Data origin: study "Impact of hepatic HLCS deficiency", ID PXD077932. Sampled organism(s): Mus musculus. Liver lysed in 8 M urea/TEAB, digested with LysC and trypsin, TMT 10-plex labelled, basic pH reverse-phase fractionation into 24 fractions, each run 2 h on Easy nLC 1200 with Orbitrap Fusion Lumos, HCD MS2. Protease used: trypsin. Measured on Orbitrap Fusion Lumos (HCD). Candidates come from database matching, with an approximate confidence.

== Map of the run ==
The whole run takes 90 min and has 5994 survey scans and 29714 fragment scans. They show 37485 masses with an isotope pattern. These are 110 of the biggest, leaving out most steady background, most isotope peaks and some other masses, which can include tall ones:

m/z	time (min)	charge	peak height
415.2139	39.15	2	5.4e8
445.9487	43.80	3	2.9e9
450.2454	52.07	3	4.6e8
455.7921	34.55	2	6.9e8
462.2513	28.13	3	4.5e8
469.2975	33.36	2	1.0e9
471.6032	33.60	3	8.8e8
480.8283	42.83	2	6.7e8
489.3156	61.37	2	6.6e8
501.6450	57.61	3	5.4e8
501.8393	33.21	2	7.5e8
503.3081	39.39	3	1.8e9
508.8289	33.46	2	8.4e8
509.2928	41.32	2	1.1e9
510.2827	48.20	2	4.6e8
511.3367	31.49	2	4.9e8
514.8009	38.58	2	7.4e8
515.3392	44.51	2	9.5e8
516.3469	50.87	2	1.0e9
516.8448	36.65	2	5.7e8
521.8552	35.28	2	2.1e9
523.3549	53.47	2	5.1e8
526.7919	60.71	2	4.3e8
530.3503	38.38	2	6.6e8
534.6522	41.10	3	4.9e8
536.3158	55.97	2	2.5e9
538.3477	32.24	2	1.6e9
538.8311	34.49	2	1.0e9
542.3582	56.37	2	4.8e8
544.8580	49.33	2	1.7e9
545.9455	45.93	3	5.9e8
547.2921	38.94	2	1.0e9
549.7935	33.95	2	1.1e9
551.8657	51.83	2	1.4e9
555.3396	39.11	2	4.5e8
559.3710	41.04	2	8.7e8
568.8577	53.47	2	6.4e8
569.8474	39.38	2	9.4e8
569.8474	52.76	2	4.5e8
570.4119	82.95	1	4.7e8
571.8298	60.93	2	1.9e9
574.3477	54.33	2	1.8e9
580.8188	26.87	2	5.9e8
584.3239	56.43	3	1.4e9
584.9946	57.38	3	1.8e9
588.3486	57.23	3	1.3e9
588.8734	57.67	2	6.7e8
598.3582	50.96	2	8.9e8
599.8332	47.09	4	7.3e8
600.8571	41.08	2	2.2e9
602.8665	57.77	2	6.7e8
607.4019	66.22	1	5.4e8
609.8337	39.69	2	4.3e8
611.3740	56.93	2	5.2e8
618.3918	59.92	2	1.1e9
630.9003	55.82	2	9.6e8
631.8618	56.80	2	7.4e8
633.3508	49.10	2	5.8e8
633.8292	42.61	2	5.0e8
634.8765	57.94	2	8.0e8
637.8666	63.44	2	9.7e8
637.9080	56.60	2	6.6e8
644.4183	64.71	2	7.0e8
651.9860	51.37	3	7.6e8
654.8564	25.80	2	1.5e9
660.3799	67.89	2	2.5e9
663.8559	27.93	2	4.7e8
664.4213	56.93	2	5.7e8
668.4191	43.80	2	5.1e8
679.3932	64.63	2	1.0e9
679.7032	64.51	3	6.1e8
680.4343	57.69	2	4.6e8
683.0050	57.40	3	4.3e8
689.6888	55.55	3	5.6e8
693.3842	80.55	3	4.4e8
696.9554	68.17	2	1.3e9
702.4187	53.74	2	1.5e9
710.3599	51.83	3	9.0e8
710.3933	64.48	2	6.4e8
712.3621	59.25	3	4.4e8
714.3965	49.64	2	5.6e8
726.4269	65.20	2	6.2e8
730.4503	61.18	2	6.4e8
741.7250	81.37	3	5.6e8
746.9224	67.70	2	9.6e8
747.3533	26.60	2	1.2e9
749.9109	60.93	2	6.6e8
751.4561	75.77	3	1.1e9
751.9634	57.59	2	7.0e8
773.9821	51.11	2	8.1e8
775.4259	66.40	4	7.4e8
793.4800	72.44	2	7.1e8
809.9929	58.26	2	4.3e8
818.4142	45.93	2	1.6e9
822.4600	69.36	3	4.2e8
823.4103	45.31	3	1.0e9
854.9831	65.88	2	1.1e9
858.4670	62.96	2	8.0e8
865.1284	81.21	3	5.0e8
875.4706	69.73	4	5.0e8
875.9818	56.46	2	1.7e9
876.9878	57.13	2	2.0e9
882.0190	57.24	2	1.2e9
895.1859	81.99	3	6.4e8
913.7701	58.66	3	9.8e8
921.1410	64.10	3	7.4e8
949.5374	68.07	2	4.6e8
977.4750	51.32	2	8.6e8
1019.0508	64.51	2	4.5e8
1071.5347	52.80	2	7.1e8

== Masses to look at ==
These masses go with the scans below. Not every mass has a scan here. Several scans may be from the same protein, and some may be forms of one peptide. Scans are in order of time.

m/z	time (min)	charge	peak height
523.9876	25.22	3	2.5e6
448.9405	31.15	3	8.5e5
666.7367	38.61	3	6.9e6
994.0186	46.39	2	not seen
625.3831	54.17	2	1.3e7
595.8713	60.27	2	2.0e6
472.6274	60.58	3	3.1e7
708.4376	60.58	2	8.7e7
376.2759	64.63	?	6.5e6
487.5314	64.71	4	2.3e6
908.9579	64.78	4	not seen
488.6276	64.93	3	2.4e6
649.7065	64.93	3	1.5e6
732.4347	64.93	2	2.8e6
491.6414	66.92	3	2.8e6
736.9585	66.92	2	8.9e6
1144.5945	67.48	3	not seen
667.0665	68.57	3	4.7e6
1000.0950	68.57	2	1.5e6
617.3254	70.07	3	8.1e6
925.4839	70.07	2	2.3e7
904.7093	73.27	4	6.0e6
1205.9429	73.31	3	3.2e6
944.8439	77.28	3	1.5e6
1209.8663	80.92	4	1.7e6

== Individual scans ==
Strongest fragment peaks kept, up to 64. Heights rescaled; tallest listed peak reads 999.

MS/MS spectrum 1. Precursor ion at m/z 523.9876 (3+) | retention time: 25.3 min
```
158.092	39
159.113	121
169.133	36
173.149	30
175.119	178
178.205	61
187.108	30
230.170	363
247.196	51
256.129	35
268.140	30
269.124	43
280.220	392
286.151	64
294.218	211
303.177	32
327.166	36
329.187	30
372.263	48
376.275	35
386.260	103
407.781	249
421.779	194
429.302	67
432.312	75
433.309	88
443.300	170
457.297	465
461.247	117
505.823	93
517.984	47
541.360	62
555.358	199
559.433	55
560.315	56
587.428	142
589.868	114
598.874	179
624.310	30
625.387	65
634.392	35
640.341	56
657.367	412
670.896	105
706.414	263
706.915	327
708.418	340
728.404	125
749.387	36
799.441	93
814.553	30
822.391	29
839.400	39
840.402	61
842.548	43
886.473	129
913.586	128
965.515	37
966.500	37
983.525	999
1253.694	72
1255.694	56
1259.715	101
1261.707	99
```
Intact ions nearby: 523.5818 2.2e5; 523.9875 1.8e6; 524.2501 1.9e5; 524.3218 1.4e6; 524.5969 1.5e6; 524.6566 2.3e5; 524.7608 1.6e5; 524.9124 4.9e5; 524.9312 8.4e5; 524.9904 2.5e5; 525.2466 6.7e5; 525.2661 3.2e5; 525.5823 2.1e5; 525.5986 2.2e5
Peaks accounted for:
y1 175.119
y2 303.177
y4 461.247
y5 560.315
y6 657.367
y6(2+) 329.187
y7 728.404
y8 799.441
y9 886.473
y10 983.525
b1 587.428
b1(2+) 294.218
b3(2+) 386.260
b4 842.548
b4(2+) 421.779
b5 913.586
b5(2+) 457.297
b6(2+) 505.823
b7(2+) 555.358
b8(2+) 598.874
b9(2+) 634.392
y1-17 158.092
y2-17 286.151
y6-17 640.341
y10-18 965.515
y10-17 966.500
b8-18(2+) 589.868
b9-18(2+) 625.387
a1 559.433
a4 814.553
parent-18(3+) 517.984
int(VS-28) 159.113
int(VS) 187.108
int(PSA) 256.129
int(PSAA) 327.166
whole tag 230.170
Assignment: [+229.1629]-K[+229.1629]PSAAPVSAQR
Reliability: 0.99
Other contenders: none found
From: BRCA1-associated protein (Brap, Q99MP8)

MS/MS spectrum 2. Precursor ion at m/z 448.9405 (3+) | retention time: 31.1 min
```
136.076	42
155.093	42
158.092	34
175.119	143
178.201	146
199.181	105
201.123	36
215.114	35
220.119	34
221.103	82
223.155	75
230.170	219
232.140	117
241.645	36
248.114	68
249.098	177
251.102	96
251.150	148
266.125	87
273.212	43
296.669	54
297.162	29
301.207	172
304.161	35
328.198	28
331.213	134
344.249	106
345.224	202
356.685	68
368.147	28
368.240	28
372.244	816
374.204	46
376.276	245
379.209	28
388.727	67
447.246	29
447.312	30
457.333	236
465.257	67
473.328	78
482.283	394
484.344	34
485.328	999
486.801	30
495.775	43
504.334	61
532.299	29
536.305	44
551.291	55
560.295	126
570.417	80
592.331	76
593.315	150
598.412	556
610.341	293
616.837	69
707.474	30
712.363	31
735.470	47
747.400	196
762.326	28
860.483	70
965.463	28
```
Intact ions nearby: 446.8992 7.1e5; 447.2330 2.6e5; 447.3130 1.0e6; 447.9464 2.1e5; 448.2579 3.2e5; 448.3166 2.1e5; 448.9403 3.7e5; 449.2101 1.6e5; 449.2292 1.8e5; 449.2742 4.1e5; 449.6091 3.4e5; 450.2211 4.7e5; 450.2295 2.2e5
Peaks accounted for:
y1 175.119
y2 232.140
y3 345.224
y4 482.283
y4(2+) 241.645
y5 610.341
y6 747.400
y6(2+) 374.204
y7 860.483
b1 301.207
b2 372.244
b3 485.328
b4 598.412
b5 735.470
b5(2+) 368.240
y1-17 158.092
y2-17 215.114
y3-17 328.198
y4-17 465.257
y5-17 593.315
y5-17(2+) 297.162
a1 273.212
a2 344.249
a3 457.333
a4 570.417
a5 707.474
int(IH-28) 223.155
int(IH) 251.150
int(HQ) 266.125
int(IHQ) 379.209
whole tag 230.170
Assignment: [+229.1629]-AAIIHQHLGR
Reliability: 0.99
Other contenders: none found
From: BRCA1-associated protein (Brap, Q99MP8)

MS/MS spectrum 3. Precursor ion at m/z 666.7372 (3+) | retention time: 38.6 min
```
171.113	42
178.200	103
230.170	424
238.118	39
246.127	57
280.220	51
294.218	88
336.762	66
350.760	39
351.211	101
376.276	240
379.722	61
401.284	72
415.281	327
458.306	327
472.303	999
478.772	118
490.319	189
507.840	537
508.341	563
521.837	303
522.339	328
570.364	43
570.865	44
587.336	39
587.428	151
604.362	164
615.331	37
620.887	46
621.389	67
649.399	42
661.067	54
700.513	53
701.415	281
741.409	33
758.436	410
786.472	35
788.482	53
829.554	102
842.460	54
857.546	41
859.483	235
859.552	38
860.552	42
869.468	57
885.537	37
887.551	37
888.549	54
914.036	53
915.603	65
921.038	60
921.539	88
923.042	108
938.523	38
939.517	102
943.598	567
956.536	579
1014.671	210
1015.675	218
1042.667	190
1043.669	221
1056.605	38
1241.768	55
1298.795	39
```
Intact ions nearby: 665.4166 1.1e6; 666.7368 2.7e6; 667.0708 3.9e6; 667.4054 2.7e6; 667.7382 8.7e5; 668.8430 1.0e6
Peaks accounted for:
y1 376.276
y2 490.319
y3 604.362
y4 701.415
y4(2+) 351.211
y5 758.436
y5(2+) 379.722
y6 859.483
y7 956.536
y7(2+) 478.772
b1 587.428
b1(2+) 294.218
b2 700.513
b2(2+) 350.760
b3 829.554
b3(2+) 415.281
b4 943.598
b4(2+) 472.303
b5 1042.667
b5(2+) 521.837
b6(2+) 570.364
b7(2+) 620.887
b8(2+) 649.399
y3-17 587.336
y5-17 741.409
y6-17 842.460
y7-18 938.523
y7-17 939.517
a4 915.603
a5 1014.671
parent-17(3+) 661.067
whole tag 230.170
b5(2+) 13C 522.339
b6(2+) 13C 570.865
b7(2+) 13C 621.389
a5 13C 1015.675
b5 13C 1043.669
Assignment: [+229.1629]-K[+229.1629]IENVPTGPNNK[+229.1629]
Reliability: 0.99
Other contenders: none found
From: Peptidyl-prolyl cis-trans isomerase (Q3UWH9)

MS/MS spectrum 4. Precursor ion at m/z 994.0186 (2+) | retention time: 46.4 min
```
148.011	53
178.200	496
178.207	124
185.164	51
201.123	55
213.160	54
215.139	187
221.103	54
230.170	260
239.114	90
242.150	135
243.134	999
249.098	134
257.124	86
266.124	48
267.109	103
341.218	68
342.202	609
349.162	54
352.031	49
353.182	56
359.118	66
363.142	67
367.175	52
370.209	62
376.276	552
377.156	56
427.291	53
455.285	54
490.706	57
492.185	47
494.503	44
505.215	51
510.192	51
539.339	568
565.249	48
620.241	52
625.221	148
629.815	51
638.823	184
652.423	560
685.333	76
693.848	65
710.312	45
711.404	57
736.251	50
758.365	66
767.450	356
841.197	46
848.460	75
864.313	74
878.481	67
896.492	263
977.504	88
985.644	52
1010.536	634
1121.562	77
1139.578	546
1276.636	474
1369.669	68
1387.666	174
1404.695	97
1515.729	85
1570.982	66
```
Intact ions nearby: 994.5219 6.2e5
Peaks accounted for:
y1 376.276
y2 539.339
y3 652.423
y4 767.450
y5 896.492
y6 1010.536
y7 1139.578
y8 1276.636
y8(2+) 638.823
y9 1404.695
b2 243.134
b3 342.202
b4 455.285
b6 711.404
b7 848.460
b8 977.504
y5-18 878.481
y7-18 1121.562
y8-18(2+) 629.815
y9-17 1387.666
y9-18(2+) 693.848
y10-17 1515.729
y10-17(2+) 758.365
a2 215.139
a4 427.291
int(VL-28) 185.164
int(VL) 213.160
int(HE-28) 239.114
int(LQ) 242.150
int(HE-18) 249.098
int(QQ) 257.124
int(QH) 266.124
int(HE) 267.109
int(VLQ) 341.218
int(NED) 359.118
int(LQQ) 370.209
int(HENE) 510.192
whole tag 230.170
Assignment: IEVLQQHENEDIYK[+229.1629]
Reliability: 0.99
Other contenders: none found
From: Importin subunit alpha-4 (Kpna3, O35344)

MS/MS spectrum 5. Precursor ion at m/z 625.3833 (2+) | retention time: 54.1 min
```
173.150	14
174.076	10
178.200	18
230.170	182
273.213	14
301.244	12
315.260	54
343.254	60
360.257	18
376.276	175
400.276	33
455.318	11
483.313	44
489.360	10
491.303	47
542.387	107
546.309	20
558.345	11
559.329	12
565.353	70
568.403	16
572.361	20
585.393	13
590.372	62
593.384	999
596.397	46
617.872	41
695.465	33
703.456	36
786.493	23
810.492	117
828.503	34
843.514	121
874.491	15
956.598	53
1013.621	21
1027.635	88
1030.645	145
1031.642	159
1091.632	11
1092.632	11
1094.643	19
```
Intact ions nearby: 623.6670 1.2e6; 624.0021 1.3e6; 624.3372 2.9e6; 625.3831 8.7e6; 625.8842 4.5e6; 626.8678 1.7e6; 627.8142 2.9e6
Peaks accounted for:
y1 376.276
y2 491.303
y3 590.372
y4 703.456
b1 343.254
b2 400.276
b6 874.491
y3-18 572.361
y5-64 786.493
y6-64 843.514
b3-64 483.313
b4-64 596.397
b5-64 695.465
b6-64 810.492
a1 315.260
parent-64(2+) 593.384
whole tag 230.170
Assignment: [+229.1629]-LGM[+15.9949]IVDK[+229.1629]
Reliability: 0.99
Other contenders: none found
From: a variant or close relative of Calumenin (Calu, O35887)

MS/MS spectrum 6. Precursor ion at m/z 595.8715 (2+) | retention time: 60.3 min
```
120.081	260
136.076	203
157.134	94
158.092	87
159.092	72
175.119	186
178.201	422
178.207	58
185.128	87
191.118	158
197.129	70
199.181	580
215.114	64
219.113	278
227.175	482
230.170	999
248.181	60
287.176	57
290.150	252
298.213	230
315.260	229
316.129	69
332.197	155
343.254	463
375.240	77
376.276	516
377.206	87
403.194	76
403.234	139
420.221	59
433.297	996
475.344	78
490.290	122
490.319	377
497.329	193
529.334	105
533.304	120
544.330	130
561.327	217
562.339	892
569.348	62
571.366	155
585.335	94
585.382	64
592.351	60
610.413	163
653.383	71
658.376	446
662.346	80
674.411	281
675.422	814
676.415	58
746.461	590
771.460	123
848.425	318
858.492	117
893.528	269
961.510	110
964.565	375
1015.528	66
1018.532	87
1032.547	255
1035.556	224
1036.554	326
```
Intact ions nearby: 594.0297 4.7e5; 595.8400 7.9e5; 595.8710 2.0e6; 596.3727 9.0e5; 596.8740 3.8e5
Peaks accounted for:
y1 376.276
y2 433.297
y3 562.339
y4 675.422
y5 746.461
y6 893.528
y7 964.565
b2 227.175
b3 298.213
y3-18 544.330
a2 199.181
int(IA-28) 157.134
int(IA) 185.128
int(AF-28) 191.118
int(AF) 219.113
int(AFA) 290.150
int(IAF) 332.197
int(IAFA) 403.234
F immonium 120.081
whole tag 230.170
Assignment: IIAFALEGK[+229.1629]
Reliability: 0.99
Other contenders: none found
From: Trans-Golgi network integral membrane protein 1 (Tgoln1, Q62313) (or a close relative)

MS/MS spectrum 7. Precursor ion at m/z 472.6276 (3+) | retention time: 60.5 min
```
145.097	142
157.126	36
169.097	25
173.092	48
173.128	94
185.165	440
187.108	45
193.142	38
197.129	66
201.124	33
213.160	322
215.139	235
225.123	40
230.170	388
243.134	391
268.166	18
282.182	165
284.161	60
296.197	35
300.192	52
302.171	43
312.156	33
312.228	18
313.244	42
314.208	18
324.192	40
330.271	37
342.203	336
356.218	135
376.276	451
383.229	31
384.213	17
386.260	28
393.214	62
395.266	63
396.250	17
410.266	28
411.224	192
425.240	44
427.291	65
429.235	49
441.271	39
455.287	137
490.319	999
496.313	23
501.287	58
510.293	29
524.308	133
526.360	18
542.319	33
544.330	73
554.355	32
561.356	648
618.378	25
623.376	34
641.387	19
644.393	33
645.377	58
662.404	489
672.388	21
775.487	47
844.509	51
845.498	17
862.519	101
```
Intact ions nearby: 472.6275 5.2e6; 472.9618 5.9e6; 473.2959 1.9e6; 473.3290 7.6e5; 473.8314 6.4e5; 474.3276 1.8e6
Peaks accounted for:
y1 376.276
y2 490.319
y3 561.356
y4 662.404
y5 775.487
y6 862.519
b2 213.160
b3 342.203
b4 455.287
b5 554.355
b6 641.387
y3-17 544.330
y4-18 644.393
y4-17 645.377
y6-18 844.509
y6-17 845.498
b3-18 324.192
b6-18 623.376
a2 185.165
a3 314.208
a4 427.291
a5 526.360
int(TA-28) 145.097
int(VS-18) 169.097
int(TA) 173.092
int(SI-28) 173.128
int(VS) 187.108
int(IT-18) 197.129
int(SI) 201.124
int(IT) 215.139
int(LE-18) 225.123
int(LE) 243.134
int(LVS-18) 282.182
int(SIT-18) 284.161
int(LVS) 300.192
int(SIT) 302.171
int(LEL) 356.218
int(ELVS) 429.235
whole tag 230.170
Assignment: VLELVSITANK[+229.1629]
Reliability: 0.99
Other contenders: none found
From: Serine hydroxymethyltransferase, mitochondrial (Shmt2, Q9CZN7)

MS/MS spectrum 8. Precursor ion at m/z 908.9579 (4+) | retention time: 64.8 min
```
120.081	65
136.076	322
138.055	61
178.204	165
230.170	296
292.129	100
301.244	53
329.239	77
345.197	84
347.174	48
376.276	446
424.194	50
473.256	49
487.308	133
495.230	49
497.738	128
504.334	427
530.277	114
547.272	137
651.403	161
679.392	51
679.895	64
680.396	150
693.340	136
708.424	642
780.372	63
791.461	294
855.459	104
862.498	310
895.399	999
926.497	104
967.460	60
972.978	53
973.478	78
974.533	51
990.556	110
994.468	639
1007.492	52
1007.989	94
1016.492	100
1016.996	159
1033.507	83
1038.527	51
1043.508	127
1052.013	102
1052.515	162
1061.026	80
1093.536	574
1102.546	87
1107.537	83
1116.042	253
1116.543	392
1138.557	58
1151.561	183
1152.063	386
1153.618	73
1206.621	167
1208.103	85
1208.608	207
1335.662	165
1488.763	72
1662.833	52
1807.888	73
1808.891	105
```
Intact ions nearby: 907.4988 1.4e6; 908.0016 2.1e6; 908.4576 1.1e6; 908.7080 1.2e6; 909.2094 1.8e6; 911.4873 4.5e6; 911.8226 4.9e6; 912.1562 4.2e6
Peaks accounted for:
y1 376.276
y2 504.334
y3 651.403
y4 708.424
y5 855.459
y6 926.497
b1 345.197
b2 473.256
b3 530.277
b4 693.340
b5 780.372
b6 895.399
b7 994.468
b8 1093.536
b9 1206.621
b10 1335.662
b15 1807.888
b16(2+) 972.978
b17(2+) 1016.492
b18(2+) 1052.013
b19(2+) 1116.042
b20(2+) 1151.561
b21(2+) 1208.103
y2-17 487.308
y5-64 791.461
y6-64 862.498
y7-64 990.556
y8-64 1153.618
b17-18(2+) 1007.492
b17-17(2+) 1007.989
b18-17(2+) 1043.508
b19-17(2+) 1107.537
int(YQ) 292.129
int(QHSA) 424.194
F immonium 120.081
Y immonium 136.076
whole tag 230.170
b16(2+) 13C 973.478
b17(2+) 13C 1016.996
b18(2+) 13C 1052.515
b19(2+) 13C 1116.543
b20(2+) 13C 1152.063
b21(2+) 13C 1208.608
b15 13C 1808.891
Assignment: [+229.1629]-DQGYSDVVLETGSVQHSAQALYQAM[+15.9949]GFQK[+229.1629] picked at isotope +1
Reliability: 0.98
Other contenders: none found
From: N-acetyltransferase family 8 member 2 (Nat8f2, Q8CHQ9)

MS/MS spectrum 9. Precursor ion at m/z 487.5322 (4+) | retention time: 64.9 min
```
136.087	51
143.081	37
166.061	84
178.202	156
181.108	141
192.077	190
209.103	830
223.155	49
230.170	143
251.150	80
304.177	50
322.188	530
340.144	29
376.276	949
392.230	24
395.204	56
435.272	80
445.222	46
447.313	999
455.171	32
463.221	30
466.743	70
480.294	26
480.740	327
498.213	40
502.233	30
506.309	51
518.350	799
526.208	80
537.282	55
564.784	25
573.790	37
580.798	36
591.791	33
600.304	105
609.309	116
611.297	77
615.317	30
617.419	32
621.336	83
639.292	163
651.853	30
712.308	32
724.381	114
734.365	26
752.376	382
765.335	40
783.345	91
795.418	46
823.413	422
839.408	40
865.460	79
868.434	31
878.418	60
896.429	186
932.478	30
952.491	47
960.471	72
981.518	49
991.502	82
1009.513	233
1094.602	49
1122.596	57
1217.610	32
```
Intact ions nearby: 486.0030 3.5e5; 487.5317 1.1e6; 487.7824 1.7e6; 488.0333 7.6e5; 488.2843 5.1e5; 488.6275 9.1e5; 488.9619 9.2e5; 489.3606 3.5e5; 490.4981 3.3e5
Peaks accounted for:
y1 376.276
y2 447.313
y3 518.350
y4 617.419
b2 209.103
b3 322.188
b4 435.272
b5 506.309
b6 621.336
b7 752.376
b8 823.413
b9 960.471
b9(2+) 480.740
b10(2+) 537.282
b11(2+) 580.798
b12 1217.610
b12(2+) 609.309
b3-18 304.177
b7-18 734.365
b12-18(2+) 600.304
a2 181.108
a7 724.381
a8 795.418
a9 932.478
int(AA) 143.081
int(HL-28) 223.155
int(HL) 251.150
int(MAH) 340.144
int(HISG) 395.204
int(DMAH) 455.171
whole tag 230.170
Assignment: AHLLADMAHISGLVAAK[+229.1629]
Reliability: 0.99
Other contenders: none found
From: Serine hydroxymethyltransferase, mitochondrial (Shmt2, Q9CZN7)

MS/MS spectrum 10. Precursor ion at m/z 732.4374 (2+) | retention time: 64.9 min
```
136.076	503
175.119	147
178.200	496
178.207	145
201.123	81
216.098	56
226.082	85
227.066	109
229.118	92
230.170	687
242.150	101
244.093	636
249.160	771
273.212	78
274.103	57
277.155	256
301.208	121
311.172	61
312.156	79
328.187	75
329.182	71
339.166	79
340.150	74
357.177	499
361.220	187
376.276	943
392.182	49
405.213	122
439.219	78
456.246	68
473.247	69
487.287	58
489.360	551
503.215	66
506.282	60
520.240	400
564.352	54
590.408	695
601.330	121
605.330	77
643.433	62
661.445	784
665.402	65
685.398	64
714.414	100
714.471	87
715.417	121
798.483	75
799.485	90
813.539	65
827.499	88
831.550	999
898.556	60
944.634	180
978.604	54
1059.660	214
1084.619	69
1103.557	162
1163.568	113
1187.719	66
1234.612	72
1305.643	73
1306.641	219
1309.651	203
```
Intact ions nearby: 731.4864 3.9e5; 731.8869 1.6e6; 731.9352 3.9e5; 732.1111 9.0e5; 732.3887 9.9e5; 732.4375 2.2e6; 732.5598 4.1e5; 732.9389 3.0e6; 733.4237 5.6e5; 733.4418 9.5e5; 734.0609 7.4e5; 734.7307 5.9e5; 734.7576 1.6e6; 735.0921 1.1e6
Peaks accounted for:
y1 376.276
y2 489.360
y3 590.408
y4 661.445
y6 831.550
y7 944.634
y8 1059.660
y9 1187.719
b2 277.155
b3 405.213
b4 520.240
y4-18 643.433
y5-18 714.471
y6-18 813.539
b4-17 503.215
a2 249.160
int(DI-28) 201.123
int(QD-28) 216.098
int(DI) 229.118
int(IQ) 242.150
int(QD) 244.093
int(DIV) 328.187
int(IQD) 357.177
int(QDIV) 456.246
Y immonium 136.076
whole tag 230.170
Assignment: YIQDIVAATLK[+229.1629]
Reliability: 0.99
Other contenders: none found
From: Aldehyde oxidase 1 (Aox1, O54754)

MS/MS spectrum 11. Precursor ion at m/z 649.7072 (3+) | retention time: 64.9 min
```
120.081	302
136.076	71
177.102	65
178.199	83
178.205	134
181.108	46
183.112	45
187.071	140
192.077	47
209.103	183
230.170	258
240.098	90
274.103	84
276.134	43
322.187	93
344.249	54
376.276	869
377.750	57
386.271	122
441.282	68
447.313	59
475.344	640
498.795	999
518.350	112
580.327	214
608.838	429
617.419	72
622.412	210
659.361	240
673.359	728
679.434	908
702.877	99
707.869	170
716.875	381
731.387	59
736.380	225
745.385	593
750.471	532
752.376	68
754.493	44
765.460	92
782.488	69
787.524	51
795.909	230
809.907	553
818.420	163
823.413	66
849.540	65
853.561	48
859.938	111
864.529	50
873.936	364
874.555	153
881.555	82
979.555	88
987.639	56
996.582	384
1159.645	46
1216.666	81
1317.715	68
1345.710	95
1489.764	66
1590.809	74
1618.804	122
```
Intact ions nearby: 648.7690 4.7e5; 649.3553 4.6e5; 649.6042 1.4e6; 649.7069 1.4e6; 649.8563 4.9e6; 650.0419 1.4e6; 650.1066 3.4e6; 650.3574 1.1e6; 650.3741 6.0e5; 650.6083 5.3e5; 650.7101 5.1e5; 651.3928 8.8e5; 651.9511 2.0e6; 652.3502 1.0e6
The same neutral mass as scan 9, in a different charge state and at about the same time. Shared peaks include that scan's b2, b3, b7, b8, y1, y2, y3 and y4.
Peaks accounted for:
y1 376.276
y2 447.313
y3 518.350
y4 617.419
y6 787.524
y7 874.555
y8 987.639
b2 209.103
b3 322.187
b7 752.376
b8 823.413
a2 181.108
whole tag 230.170
Assignment: AHLLADMAHISGLVAAK[+229.1629]
Reliability: 0.90
Other contenders: none found
From: Serine hydroxymethyltransferase, mitochondrial (Shmt2, Q9CZN7)

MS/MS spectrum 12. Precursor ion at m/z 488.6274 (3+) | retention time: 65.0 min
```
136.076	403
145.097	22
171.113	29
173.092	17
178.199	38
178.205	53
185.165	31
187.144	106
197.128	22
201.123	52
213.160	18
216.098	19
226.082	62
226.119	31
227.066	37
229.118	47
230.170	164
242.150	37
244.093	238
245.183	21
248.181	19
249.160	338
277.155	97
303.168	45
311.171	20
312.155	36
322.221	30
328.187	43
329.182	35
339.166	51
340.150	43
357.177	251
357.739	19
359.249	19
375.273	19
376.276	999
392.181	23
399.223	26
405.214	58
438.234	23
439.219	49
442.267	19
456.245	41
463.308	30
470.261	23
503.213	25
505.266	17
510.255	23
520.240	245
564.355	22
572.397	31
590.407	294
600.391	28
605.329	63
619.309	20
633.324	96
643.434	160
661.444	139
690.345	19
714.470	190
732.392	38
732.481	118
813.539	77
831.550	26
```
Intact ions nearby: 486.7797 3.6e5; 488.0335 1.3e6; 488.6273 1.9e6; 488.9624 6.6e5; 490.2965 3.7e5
Same neutral mass as scan 10, in a different charge state and at about the same time. The peaks in common include that scan's b2, b3, b4, y1, y3, y4 and y6.
Peaks accounted for:
y1 376.276
y2(2+) 245.183
y3 590.407
y4 661.444
y5 732.481
y6 831.550
b2 277.155
b3 405.214
b4 520.240
b5 633.324
b6 732.392
y1-17 359.249
y3-18 572.397
y4-18 643.434
y4-18(2+) 322.221
y5-18 714.470
y5-18(2+) 357.739
y6-18 813.539
b4-17 503.213
a2 249.160
a5 605.329
int(AT-28) 145.097
int(VA) 171.113
int(AT) 173.092
int(IV-28) 185.165
int(DI-28) 201.123
int(IV) 213.160
int(QD-28) 216.098
int(DI) 229.118
int(IQ) 242.150
int(QD) 244.093
int(DIV) 328.187
int(IQD) 357.177
int(DIVA) 399.223
int(QDIV) 456.245
int(IQDI) 470.261
Y immonium 136.076
whole tag 230.170
Assignment: YIQDIVAATLK[+229.1629]
Reliability: 0.99
Other contenders: none found
From: Aldehyde oxidase 1 (Aox1, O54754)

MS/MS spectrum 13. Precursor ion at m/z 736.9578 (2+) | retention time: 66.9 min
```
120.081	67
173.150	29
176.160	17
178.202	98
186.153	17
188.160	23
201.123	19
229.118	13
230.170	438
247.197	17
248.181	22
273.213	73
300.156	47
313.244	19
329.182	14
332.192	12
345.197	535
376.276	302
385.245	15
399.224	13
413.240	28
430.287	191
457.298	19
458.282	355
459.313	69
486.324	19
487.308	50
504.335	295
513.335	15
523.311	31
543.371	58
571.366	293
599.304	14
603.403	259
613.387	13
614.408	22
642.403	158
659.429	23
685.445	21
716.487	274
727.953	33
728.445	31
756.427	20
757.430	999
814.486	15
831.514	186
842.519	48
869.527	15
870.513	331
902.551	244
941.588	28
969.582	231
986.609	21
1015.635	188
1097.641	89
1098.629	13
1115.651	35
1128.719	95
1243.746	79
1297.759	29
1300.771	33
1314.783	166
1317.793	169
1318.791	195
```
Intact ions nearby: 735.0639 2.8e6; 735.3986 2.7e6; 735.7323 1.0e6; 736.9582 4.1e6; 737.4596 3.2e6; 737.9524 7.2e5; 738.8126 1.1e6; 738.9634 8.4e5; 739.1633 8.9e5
Peaks accounted for:
y1 376.276
y2 504.335
y3 603.403
y4 716.487
y5 831.514
y6 902.551
y7 1015.635
y8 1128.719
b1 345.197
b2 458.282
b3 571.366
b4 642.403
b5 757.430
b6 870.513
b7 969.582
b8 1097.641
y2-18 486.324
y2-17 487.308
y5-17 814.486
a2 430.287
a3 543.371
a4 614.408
a6 842.519
a7 941.588
parent-18(2+) 727.953
parent-17(2+) 728.445
int(DI-28) 201.123
int(DI) 229.118
int(LAD) 300.156
int(ADIV) 399.224
int(ILAD) 413.240
whole tag 230.170
Assignment: [+229.1629]-DILADIVQK[+229.1629]
Reliability: 0.99
Other contenders: none found
From: Aldehyde oxidase 1 (Aox1, O54754)

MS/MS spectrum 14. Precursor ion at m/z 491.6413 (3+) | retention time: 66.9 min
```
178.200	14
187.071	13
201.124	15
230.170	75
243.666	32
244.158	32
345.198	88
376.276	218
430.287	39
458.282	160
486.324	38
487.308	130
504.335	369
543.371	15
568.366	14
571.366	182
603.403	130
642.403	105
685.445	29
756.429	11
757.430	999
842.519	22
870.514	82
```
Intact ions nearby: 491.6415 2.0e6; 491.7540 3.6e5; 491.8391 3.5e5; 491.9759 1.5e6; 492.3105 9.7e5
The same neutral mass as scan 13, at another charge and at about the same time. Shared peaks include that scan's b2, b3, b4, b5, b6, y1, y2 and y3.
Peaks accounted for:
y1 376.276
y2 504.335
y3 603.403
b1 345.198
b2 458.282
b3 571.366
b4 642.403
b5 757.430
b6 870.514
y2-18 486.324
y2-17 487.308
y2-17(2+) 244.158
a2 430.287
a3 543.371
a6 842.519
int(AD) 187.071
whole tag 230.170
Assignment: [+229.1629]-DILADIVQK[+229.1629]
Reliability: 0.99
Other contenders: none found
From: Aldehyde oxidase 1 (Aox1, O54754)

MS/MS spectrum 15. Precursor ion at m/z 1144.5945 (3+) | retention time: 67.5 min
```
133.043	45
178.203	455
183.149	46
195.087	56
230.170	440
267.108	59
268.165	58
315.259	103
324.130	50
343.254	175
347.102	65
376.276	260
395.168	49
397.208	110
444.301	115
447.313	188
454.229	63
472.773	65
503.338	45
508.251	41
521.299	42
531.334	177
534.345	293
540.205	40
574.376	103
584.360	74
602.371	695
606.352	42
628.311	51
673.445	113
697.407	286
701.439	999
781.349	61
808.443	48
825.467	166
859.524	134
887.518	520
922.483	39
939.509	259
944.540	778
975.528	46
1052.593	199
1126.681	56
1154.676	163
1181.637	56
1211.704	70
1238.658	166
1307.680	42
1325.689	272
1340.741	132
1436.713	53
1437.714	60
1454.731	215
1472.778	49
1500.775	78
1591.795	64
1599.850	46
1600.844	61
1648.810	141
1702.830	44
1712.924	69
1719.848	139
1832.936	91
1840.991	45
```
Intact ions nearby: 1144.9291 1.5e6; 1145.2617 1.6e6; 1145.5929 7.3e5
Peaks accounted for:
y1 376.276
y2 447.313
y3 534.345
y4 697.407
y5 825.467
y6 939.509
y7 1052.593
y8 1181.637
y9 1238.658
y10 1325.689
y11 1454.731
y12 1591.795
y13 1648.810
y14 1719.848
y15 1832.936
b1 343.254
b2 444.301
b3 531.334
b4 602.371
b5 701.439
b6 887.518
b7 944.540
b9 1154.676
b10 1211.704
b11 1340.741
b12 1500.775
b13 1599.850
b14 1712.924
b16 1840.991
y5-17 808.443
y6-17 922.483
y10-18 1307.680
y11-18 1436.713
y11-17 1437.714
y14-17 1702.830
b4-18 584.360
a1 315.259
a3 503.338
a4 574.376
a5 673.445
a6 859.524
a9 1126.681
a12 1472.778
int(GH) 195.087
int(HE) 267.108
int(GPL) 268.165
int(GHE) 324.130
int(GEC[+57.0215]) 347.102
int(AGHE) 395.168
int(PLGE) 397.208
C(cam) immonium 133.043
whole tag 230.170
b13 13C 1600.844
Assignment: [+229.1629]-ITSAVWGPLGEC[+57.0215]VIAGHESGELNQYSAK[+229.1629]
Reliability: 0.99
Other contenders: none found
From: Eukaryotic translation initiation factor 3 subunit I (Eif3i, Q9QZD9)

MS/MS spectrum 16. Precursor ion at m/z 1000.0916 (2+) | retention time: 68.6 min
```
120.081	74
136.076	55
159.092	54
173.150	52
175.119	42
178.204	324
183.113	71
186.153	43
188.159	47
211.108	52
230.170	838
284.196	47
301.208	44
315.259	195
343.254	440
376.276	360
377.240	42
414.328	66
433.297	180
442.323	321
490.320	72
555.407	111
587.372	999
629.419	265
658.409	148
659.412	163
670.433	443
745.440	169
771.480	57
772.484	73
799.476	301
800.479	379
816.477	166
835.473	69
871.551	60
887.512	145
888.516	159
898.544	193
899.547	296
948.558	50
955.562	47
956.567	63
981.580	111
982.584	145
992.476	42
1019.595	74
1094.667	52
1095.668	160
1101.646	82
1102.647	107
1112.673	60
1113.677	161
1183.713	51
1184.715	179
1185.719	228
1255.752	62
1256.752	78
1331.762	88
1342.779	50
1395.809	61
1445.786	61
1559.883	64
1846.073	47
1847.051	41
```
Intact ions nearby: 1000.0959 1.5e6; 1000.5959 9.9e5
Peaks accounted for:
y1 376.276
y2 433.297
y3 490.320
y4 587.372
y5 658.409
y6 745.440
y7 816.477
y8 887.512
y10 1101.646
b1 343.254
b2 442.323
b3 555.407
b4 670.433
b5 799.476
b6 898.544
b8 1112.673
b9 1183.713
y9-18 982.584
b7-18 981.580
b8-18 1094.667
a1 315.259
a2 414.328
a5 771.480
whole tag 230.170
y8 13C 888.516
y10 13C 1102.647
Assignment: [+229.1629]-LVLDEVTLAASAPGGK[+229.1629]
Reliability: 0.99
Other contenders: none found
From: Aldehyde oxidase 1 (Aox1, O54754)

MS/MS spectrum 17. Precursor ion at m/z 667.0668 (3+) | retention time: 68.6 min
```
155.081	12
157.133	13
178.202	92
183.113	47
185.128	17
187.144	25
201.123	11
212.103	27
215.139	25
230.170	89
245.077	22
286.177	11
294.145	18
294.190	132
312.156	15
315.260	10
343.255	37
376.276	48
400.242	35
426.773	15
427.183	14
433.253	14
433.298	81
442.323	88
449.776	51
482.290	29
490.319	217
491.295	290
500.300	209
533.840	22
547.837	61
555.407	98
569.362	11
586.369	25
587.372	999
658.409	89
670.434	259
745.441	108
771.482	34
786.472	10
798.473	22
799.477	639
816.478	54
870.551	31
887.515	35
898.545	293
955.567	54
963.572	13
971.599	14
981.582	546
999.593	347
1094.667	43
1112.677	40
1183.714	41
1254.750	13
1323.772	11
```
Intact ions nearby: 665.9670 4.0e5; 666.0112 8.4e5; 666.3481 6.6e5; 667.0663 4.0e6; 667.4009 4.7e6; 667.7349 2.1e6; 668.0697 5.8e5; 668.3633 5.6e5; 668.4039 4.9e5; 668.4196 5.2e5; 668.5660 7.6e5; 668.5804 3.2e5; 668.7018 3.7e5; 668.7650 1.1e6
The same neutral mass as scan 16, in a different charge state and at about the same time. The peaks in common include that scan's y1, y2, y3, y4, y5, y6, y7 and y8.
Peaks accounted for:
y1 376.276
y2 433.298
y3 490.319
y4 587.372
y4(2+) 294.190
y5 658.409
y6 745.441
y7 816.478
y8 887.515
b1 343.255
b2 442.323
b3 555.407
b4 670.434
b5 799.477
b6 898.545
b7 999.593
b8 1112.677
b9 1183.714
b10 1254.750
y4-18 569.362
y7-18 798.473
b7-18 981.582
b8-18 1094.667
b11-18 1323.772
a1 315.260
a5 771.482
a6 870.551
a7 971.599
int(PG) 155.081
int(LA-28) 157.133
int(VT-18) 183.113
int(LA) 185.128
int(TL-28) 187.144
int(VT) 201.123
int(PGG) 212.103
int(TL) 215.139
int(DE) 245.077
int(TLA) 286.177
whole tag 230.170
Assignment: [+229.1629]-LVLDEVTLAASAPGGK[+229.1629]
Reliability: 0.99
Other contenders: none found
From: Aldehyde oxidase 1 (Aox1, O54754)

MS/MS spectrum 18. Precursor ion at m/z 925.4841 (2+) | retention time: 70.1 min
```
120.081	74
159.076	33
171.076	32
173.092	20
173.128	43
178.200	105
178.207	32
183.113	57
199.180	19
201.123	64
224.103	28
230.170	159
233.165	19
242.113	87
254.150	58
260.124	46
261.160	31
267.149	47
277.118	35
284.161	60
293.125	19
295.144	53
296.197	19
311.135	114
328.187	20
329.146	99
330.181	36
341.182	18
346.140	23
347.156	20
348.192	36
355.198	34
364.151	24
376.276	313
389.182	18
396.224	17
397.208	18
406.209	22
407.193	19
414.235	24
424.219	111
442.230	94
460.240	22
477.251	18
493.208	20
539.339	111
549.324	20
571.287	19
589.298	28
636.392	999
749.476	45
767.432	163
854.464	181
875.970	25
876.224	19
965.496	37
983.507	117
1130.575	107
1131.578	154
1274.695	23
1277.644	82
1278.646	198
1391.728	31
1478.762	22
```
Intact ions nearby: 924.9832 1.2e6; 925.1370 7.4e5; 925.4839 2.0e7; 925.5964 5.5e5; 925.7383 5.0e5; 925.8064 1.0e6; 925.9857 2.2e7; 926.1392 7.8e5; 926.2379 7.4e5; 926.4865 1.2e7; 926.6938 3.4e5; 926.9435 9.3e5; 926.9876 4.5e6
Peaks accounted for:
y1 376.276
y2 539.339
y3 636.392
y4 767.432
y5 854.464
y6 983.507
y7 1130.575
y8 1277.644
b2 201.123
b5 460.240
y6-18 965.496
b2-18 183.113
b3-18 254.150
b4-18 355.198
b5-18 442.230
a2 173.128
int(SA) 159.076
int(AT) 173.092
int(IF-28) 233.165
int(SAT-18) 242.113
int(SAT) 260.124
int(IF) 261.160
int(FF-28) 267.149
int(FE) 277.118
int(FF) 295.144
int(SIF-18) 330.181
int(FES-18) 346.140
int(SATS) 347.156
int(SIF) 348.192
int(FES) 364.151
F immonium 120.081
whole tag 230.170
Assignment: ISATSIFFESMPYK[+229.1629]
Reliability: 0.99
Other contenders: none found
From: Serine hydroxymethyltransferase, mitochondrial (Shmt2, Q9CZN7) (or a close relative)

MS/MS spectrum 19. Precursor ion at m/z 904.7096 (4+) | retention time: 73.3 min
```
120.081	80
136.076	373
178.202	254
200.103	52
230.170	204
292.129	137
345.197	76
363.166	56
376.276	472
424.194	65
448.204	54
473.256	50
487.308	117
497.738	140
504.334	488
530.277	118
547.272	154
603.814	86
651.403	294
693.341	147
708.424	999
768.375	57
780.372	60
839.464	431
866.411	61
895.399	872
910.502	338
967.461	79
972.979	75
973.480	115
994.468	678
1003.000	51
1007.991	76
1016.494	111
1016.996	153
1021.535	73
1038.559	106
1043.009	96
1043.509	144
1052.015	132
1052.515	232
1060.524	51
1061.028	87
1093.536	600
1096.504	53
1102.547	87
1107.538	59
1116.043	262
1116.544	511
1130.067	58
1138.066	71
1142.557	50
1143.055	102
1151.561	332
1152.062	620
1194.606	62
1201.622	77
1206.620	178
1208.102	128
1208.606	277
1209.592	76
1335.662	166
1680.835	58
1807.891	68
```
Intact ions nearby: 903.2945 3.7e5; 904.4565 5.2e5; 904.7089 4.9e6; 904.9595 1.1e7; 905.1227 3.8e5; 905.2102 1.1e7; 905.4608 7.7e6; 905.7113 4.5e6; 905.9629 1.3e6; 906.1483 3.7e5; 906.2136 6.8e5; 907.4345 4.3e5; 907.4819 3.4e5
Peaks accounted for:
y1 376.276
y2 504.334
y3 651.403
y4 708.424
y5 839.464
y6 910.502
y7 1038.559
y8 1201.622
b1 345.197
b2 473.256
b3 530.277
b4 693.341
b5 780.372
b6 895.399
b7 994.468
b8 1093.536
b9 1206.620
b10 1335.662
b15 1807.891
b16(2+) 972.979
b17(2+) 1016.494
b18(2+) 1052.015
b19(2+) 1116.043
b20(2+) 1151.561
b21(2+) 1208.102
y2-17 487.308
y7-17 1021.535
b17-17(2+) 1007.991
b18-18(2+) 1043.009
b18-17(2+) 1043.509
b19-17(2+) 1107.538
b20-18(2+) 1142.557
b20-17(2+) 1143.055
int(AQ) 200.103
int(YQ) 292.129
int(YQA) 363.166
int(QHSA) 424.194
F immonium 120.081
Y immonium 136.076
whole tag 230.170
b16(2+) 13C 973.480
b17(2+) 13C 1016.996
b18(2+) 13C 1052.515
b19(2+) 13C 1116.544
b20(2+) 13C 1152.062
b21(2+) 13C 1208.606
Assignment: [+229.1629]-DQGYSDVVLETGSVQHSAQALYQAMGFQK[+229.1629]
Reliability: 0.99
Other contenders: none found
From: N-acetyltransferase family 8 member 2 (Nat8f2, Q8CHQ9)

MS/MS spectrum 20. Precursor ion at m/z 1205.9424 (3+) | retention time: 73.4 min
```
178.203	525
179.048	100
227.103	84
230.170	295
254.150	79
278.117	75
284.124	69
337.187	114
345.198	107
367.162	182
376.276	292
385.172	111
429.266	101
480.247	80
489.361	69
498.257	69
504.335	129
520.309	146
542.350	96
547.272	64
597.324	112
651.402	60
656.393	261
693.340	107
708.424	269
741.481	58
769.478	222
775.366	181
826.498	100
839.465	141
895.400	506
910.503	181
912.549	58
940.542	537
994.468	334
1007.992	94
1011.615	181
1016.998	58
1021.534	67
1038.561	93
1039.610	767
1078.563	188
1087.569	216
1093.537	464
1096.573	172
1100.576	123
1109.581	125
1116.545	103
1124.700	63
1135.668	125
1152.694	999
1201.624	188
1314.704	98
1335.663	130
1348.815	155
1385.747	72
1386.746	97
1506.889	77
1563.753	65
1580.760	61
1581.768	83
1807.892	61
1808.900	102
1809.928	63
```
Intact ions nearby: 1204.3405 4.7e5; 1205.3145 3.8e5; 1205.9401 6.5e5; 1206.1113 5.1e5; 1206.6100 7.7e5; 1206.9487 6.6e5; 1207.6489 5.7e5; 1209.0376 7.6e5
Same neutral mass as scan 19, at another charge and at about the same time. The peaks in common include scan 19's y1, y2, y3, y4, y5, y6, y7 and y8.
Peaks accounted for:
y1 376.276
y2 504.335
y3 651.402
y4 708.424
y5 839.465
y6 910.503
y7 1038.561
y8 1201.624
y9 1314.704
y10 1385.747
b1 345.198
b4 693.340
b6 895.400
b7 994.468
b8 1093.537
b10 1335.663
b13 1580.760
b15 1807.892
y7-17 1021.534
whole tag 230.170
y10 13C 1386.746
b13 13C 1581.768
b15 13C 1808.900
Assignment: [+229.1629]-DQGYSDVVLETGSVQHSAQALYQAMGFQK[+229.1629]
Reliability: 0.99
Other contenders: none found
From: N-acetyltransferase family 8 member 2 (Nat8f2, Q8CHQ9)

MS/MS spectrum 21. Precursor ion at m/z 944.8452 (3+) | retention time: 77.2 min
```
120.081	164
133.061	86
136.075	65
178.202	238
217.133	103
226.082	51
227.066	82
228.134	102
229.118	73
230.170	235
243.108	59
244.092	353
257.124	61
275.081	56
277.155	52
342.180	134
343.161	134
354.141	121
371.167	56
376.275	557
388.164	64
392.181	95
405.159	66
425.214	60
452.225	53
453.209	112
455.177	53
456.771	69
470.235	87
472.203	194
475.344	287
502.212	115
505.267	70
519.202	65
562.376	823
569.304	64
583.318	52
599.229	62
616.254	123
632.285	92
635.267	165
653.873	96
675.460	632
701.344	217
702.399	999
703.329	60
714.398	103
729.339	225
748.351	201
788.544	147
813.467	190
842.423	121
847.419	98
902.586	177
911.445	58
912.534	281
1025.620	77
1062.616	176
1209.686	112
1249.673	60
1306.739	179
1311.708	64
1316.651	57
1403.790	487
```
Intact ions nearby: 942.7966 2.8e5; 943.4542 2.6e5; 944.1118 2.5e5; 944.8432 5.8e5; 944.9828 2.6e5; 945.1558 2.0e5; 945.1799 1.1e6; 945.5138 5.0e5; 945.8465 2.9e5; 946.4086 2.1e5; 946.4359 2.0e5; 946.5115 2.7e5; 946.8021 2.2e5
Peaks accounted for:
y1 376.275
y2 475.344
y3 562.376
y4 675.460
y5 788.544
y6 902.586
y7 1062.616
y8 1209.686
y9 1306.739
y9(2+) 653.873
y10 1403.790
y10(2+) 702.399
b2 244.092
b3 343.161
b4 472.203
b5 635.267
b6 748.351
b7 847.419
b11 1316.651
b2-18 226.082
b2-17 227.066
b4-17 455.177
int(QV) 228.134
int(VE) 229.118
int(QN) 243.108
int(QQ) 257.124
int(C[+57.0215]N) 275.081
int(YL) 277.155
int(QNV) 342.180
int(QQN) 371.167
int(C[+57.0215]NL) 388.164
int(VEY) 392.181
int(PFC[+57.0215]) 405.159
int(VQQN) 470.235
int(PPFC[+57.0215]) 502.212
int(VEYL) 505.267
int(PFC[+57.0215]N) 519.202
int(PPFC[+57.0215]N) 616.254
int(PFC[+57.0215]NL) 632.285
int(PPFC[+57.0215]NL) 729.339
F immonium 120.081
Y immonium 136.075
whole tag 230.170
Assignment: DQVEYLVQQNVIPPFC[+57.0215]NLLSVK[+229.1629]
Reliability: 0.99
Other contenders: none found
From: Importin subunit alpha-4 (Kpna3, O35344)

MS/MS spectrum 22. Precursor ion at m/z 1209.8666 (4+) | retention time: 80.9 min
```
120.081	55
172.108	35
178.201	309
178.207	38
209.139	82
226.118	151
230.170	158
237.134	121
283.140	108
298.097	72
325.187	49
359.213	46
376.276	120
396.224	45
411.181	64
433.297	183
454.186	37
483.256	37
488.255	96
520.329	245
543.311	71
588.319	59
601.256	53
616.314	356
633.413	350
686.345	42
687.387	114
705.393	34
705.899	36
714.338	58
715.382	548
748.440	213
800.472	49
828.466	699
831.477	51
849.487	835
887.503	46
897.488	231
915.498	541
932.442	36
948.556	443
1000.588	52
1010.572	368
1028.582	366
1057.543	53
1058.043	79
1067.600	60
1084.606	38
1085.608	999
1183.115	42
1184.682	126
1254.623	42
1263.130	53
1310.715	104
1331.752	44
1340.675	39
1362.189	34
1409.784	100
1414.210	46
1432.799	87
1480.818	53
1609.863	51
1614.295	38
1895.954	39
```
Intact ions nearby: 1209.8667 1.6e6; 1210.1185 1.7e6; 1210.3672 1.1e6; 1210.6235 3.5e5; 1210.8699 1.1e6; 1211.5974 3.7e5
Peaks accounted for:
y1 376.276
y2 433.297
y3 520.329
y4 633.413
y5 748.440
y6 849.487
y7 948.556
y8(2+) 543.311
y9 1184.682
y10 1331.752
y11 1432.799
y15 1895.954
y17(2+) 1057.543
y22(2+) 1340.675
y23(2+) 1414.210
b1 359.213
b2 488.255
b3 616.314
b4 715.382
b5 828.466
b6 915.498
b7 1028.582
b8 1085.608
b10 1310.715
b11 1409.784
b12 1480.818
b13 1609.863
y6-18 831.477
b6-18 897.488
b7-18 1010.572
b8-18 1067.600
a3 588.319
a4 687.387
a5 800.472
a6 887.503
a7 1000.588
int(VH-28) 209.139
int(PQ) 226.118
int(VH) 237.134
int(GPQ) 283.140
int(C[+57.0215]H) 298.097
int(PQV) 325.187
int(LGPQ) 396.224
int(C[+57.0215]HI) 411.181
int(GVC[+57.0215]H) 454.186
F immonium 120.081
whole tag 230.170
y17(2+) 13C 1058.043
Assignment: [+229.1629]-EEQVISLGPQVAEGENVFGVC[+57.0215]HIFASFNDTFVHVTDLSGK[+229.1629] picked at isotope +1
Reliability: 0.95
Other contenders: none found
From: Small ribosomal subunit protein uS11 (Rps14, P62264)

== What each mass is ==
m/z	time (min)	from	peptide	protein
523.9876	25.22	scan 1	[+229.1629]-K[+229.1629]PSAAPVSAQR	Brap
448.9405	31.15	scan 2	[+229.1629]-AAIIHQHLGR	Brap
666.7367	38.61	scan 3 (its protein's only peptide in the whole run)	[+229.1629]-K[+229.1629]IENVPTGPNNK[+229.1629]	Peptidyl-prolyl cis-trans isomerase (Q3UWH9) (rests on one peptide)
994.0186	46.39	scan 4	IEVLQQHENEDIYK[+229.1629]	Kpna3
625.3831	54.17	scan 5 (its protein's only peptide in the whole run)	[+229.1629]-LGM[+15.9949]IVDK[+229.1629]	a variant or close relative of Calu (rests on one peptide)
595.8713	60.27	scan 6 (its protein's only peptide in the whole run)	IIAFALEGK[+229.1629]	Tgoln1 (or a close relative) (rests on one peptide)
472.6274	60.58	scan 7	VLELVSITANK[+229.1629]	Shmt2
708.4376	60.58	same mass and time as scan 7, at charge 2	VLELVSITANK[+229.1629]	Shmt2
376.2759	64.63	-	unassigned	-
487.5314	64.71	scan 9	AHLLADMAHISGLVAAK[+229.1629]	Shmt2
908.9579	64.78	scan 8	[+229.1629]-DQGYSDVVLETGSVQHSAQALYQAM[+15.9949]GFQK[+229.1629] picked at isotope +1	Nat8f2
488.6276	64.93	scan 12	YIQDIVAATLK[+229.1629]	Aox1
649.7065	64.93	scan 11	AHLLADMAHISGLVAAK[+229.1629]	Shmt2
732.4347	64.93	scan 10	YIQDIVAATLK[+229.1629]	Aox1
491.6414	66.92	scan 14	[+229.1629]-DILADIVQK[+229.1629]	Aox1
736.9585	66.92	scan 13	[+229.1629]-DILADIVQK[+229.1629]	Aox1
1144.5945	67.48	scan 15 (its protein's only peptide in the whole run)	[+229.1629]-ITSAVWGPLGEC[+57.0215]VIAGHESGELNQYSAK[+229.1629]	Eif3i (rests on one peptide)
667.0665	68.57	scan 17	[+229.1629]-LVLDEVTLAASAPGGK[+229.1629]	Aox1
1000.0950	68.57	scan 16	[+229.1629]-LVLDEVTLAASAPGGK[+229.1629]	Aox1
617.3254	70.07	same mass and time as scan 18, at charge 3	ISATSIFFESMPYK[+229.1629]	Shmt2 (or a close relative)
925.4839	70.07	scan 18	ISATSIFFESMPYK[+229.1629]	Shmt2 (or a close relative)
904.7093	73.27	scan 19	[+229.1629]-DQGYSDVVLETGSVQHSAQALYQAMGFQK[+229.1629]	Nat8f2
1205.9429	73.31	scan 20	[+229.1629]-DQGYSDVVLETGSVQHSAQALYQAMGFQK[+229.1629]	Nat8f2
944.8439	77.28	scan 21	DQVEYLVQQNVIPPFC[+57.0215]NLLSVK[+229.1629]	Kpna3
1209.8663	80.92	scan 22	[+229.1629]-EEQVISLGPQVAEGENVFGVC[+57.0215]HIFASFNDTFVHVTDLSGK[+229.1629] picked at isotope +1	Rps14

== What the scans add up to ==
- Scans 1 and 2: 2 peptides of BRCA1-associated protein (Brap, Q99MP8). These scans cover residues 57-66 and 92-102 of its 591 residues.
- Scans 4 and 21: 2 peptides of Importin subunit alpha-4 (Kpna3, O35344). These scans cover residues 402-423 and 462-475 of its 521 residues.
- Scans 7, 9, 11 and 18: 3 peptides of Serine hydroxymethyltransferase, mitochondrial (Shmt2, Q9CZN7). These scans cover residues 183-196, 246-262 and 399-409 of its 504 residues. 1 of the peptides could also come from a close relative.
- Scans 10, 12, 13, 14, 16 and 17: 3 peptides of Aldehyde oxidase 1 (Aox1, O54754). These scans cover residues 316-324, 495-510 and 775-785 of its 1333 residues.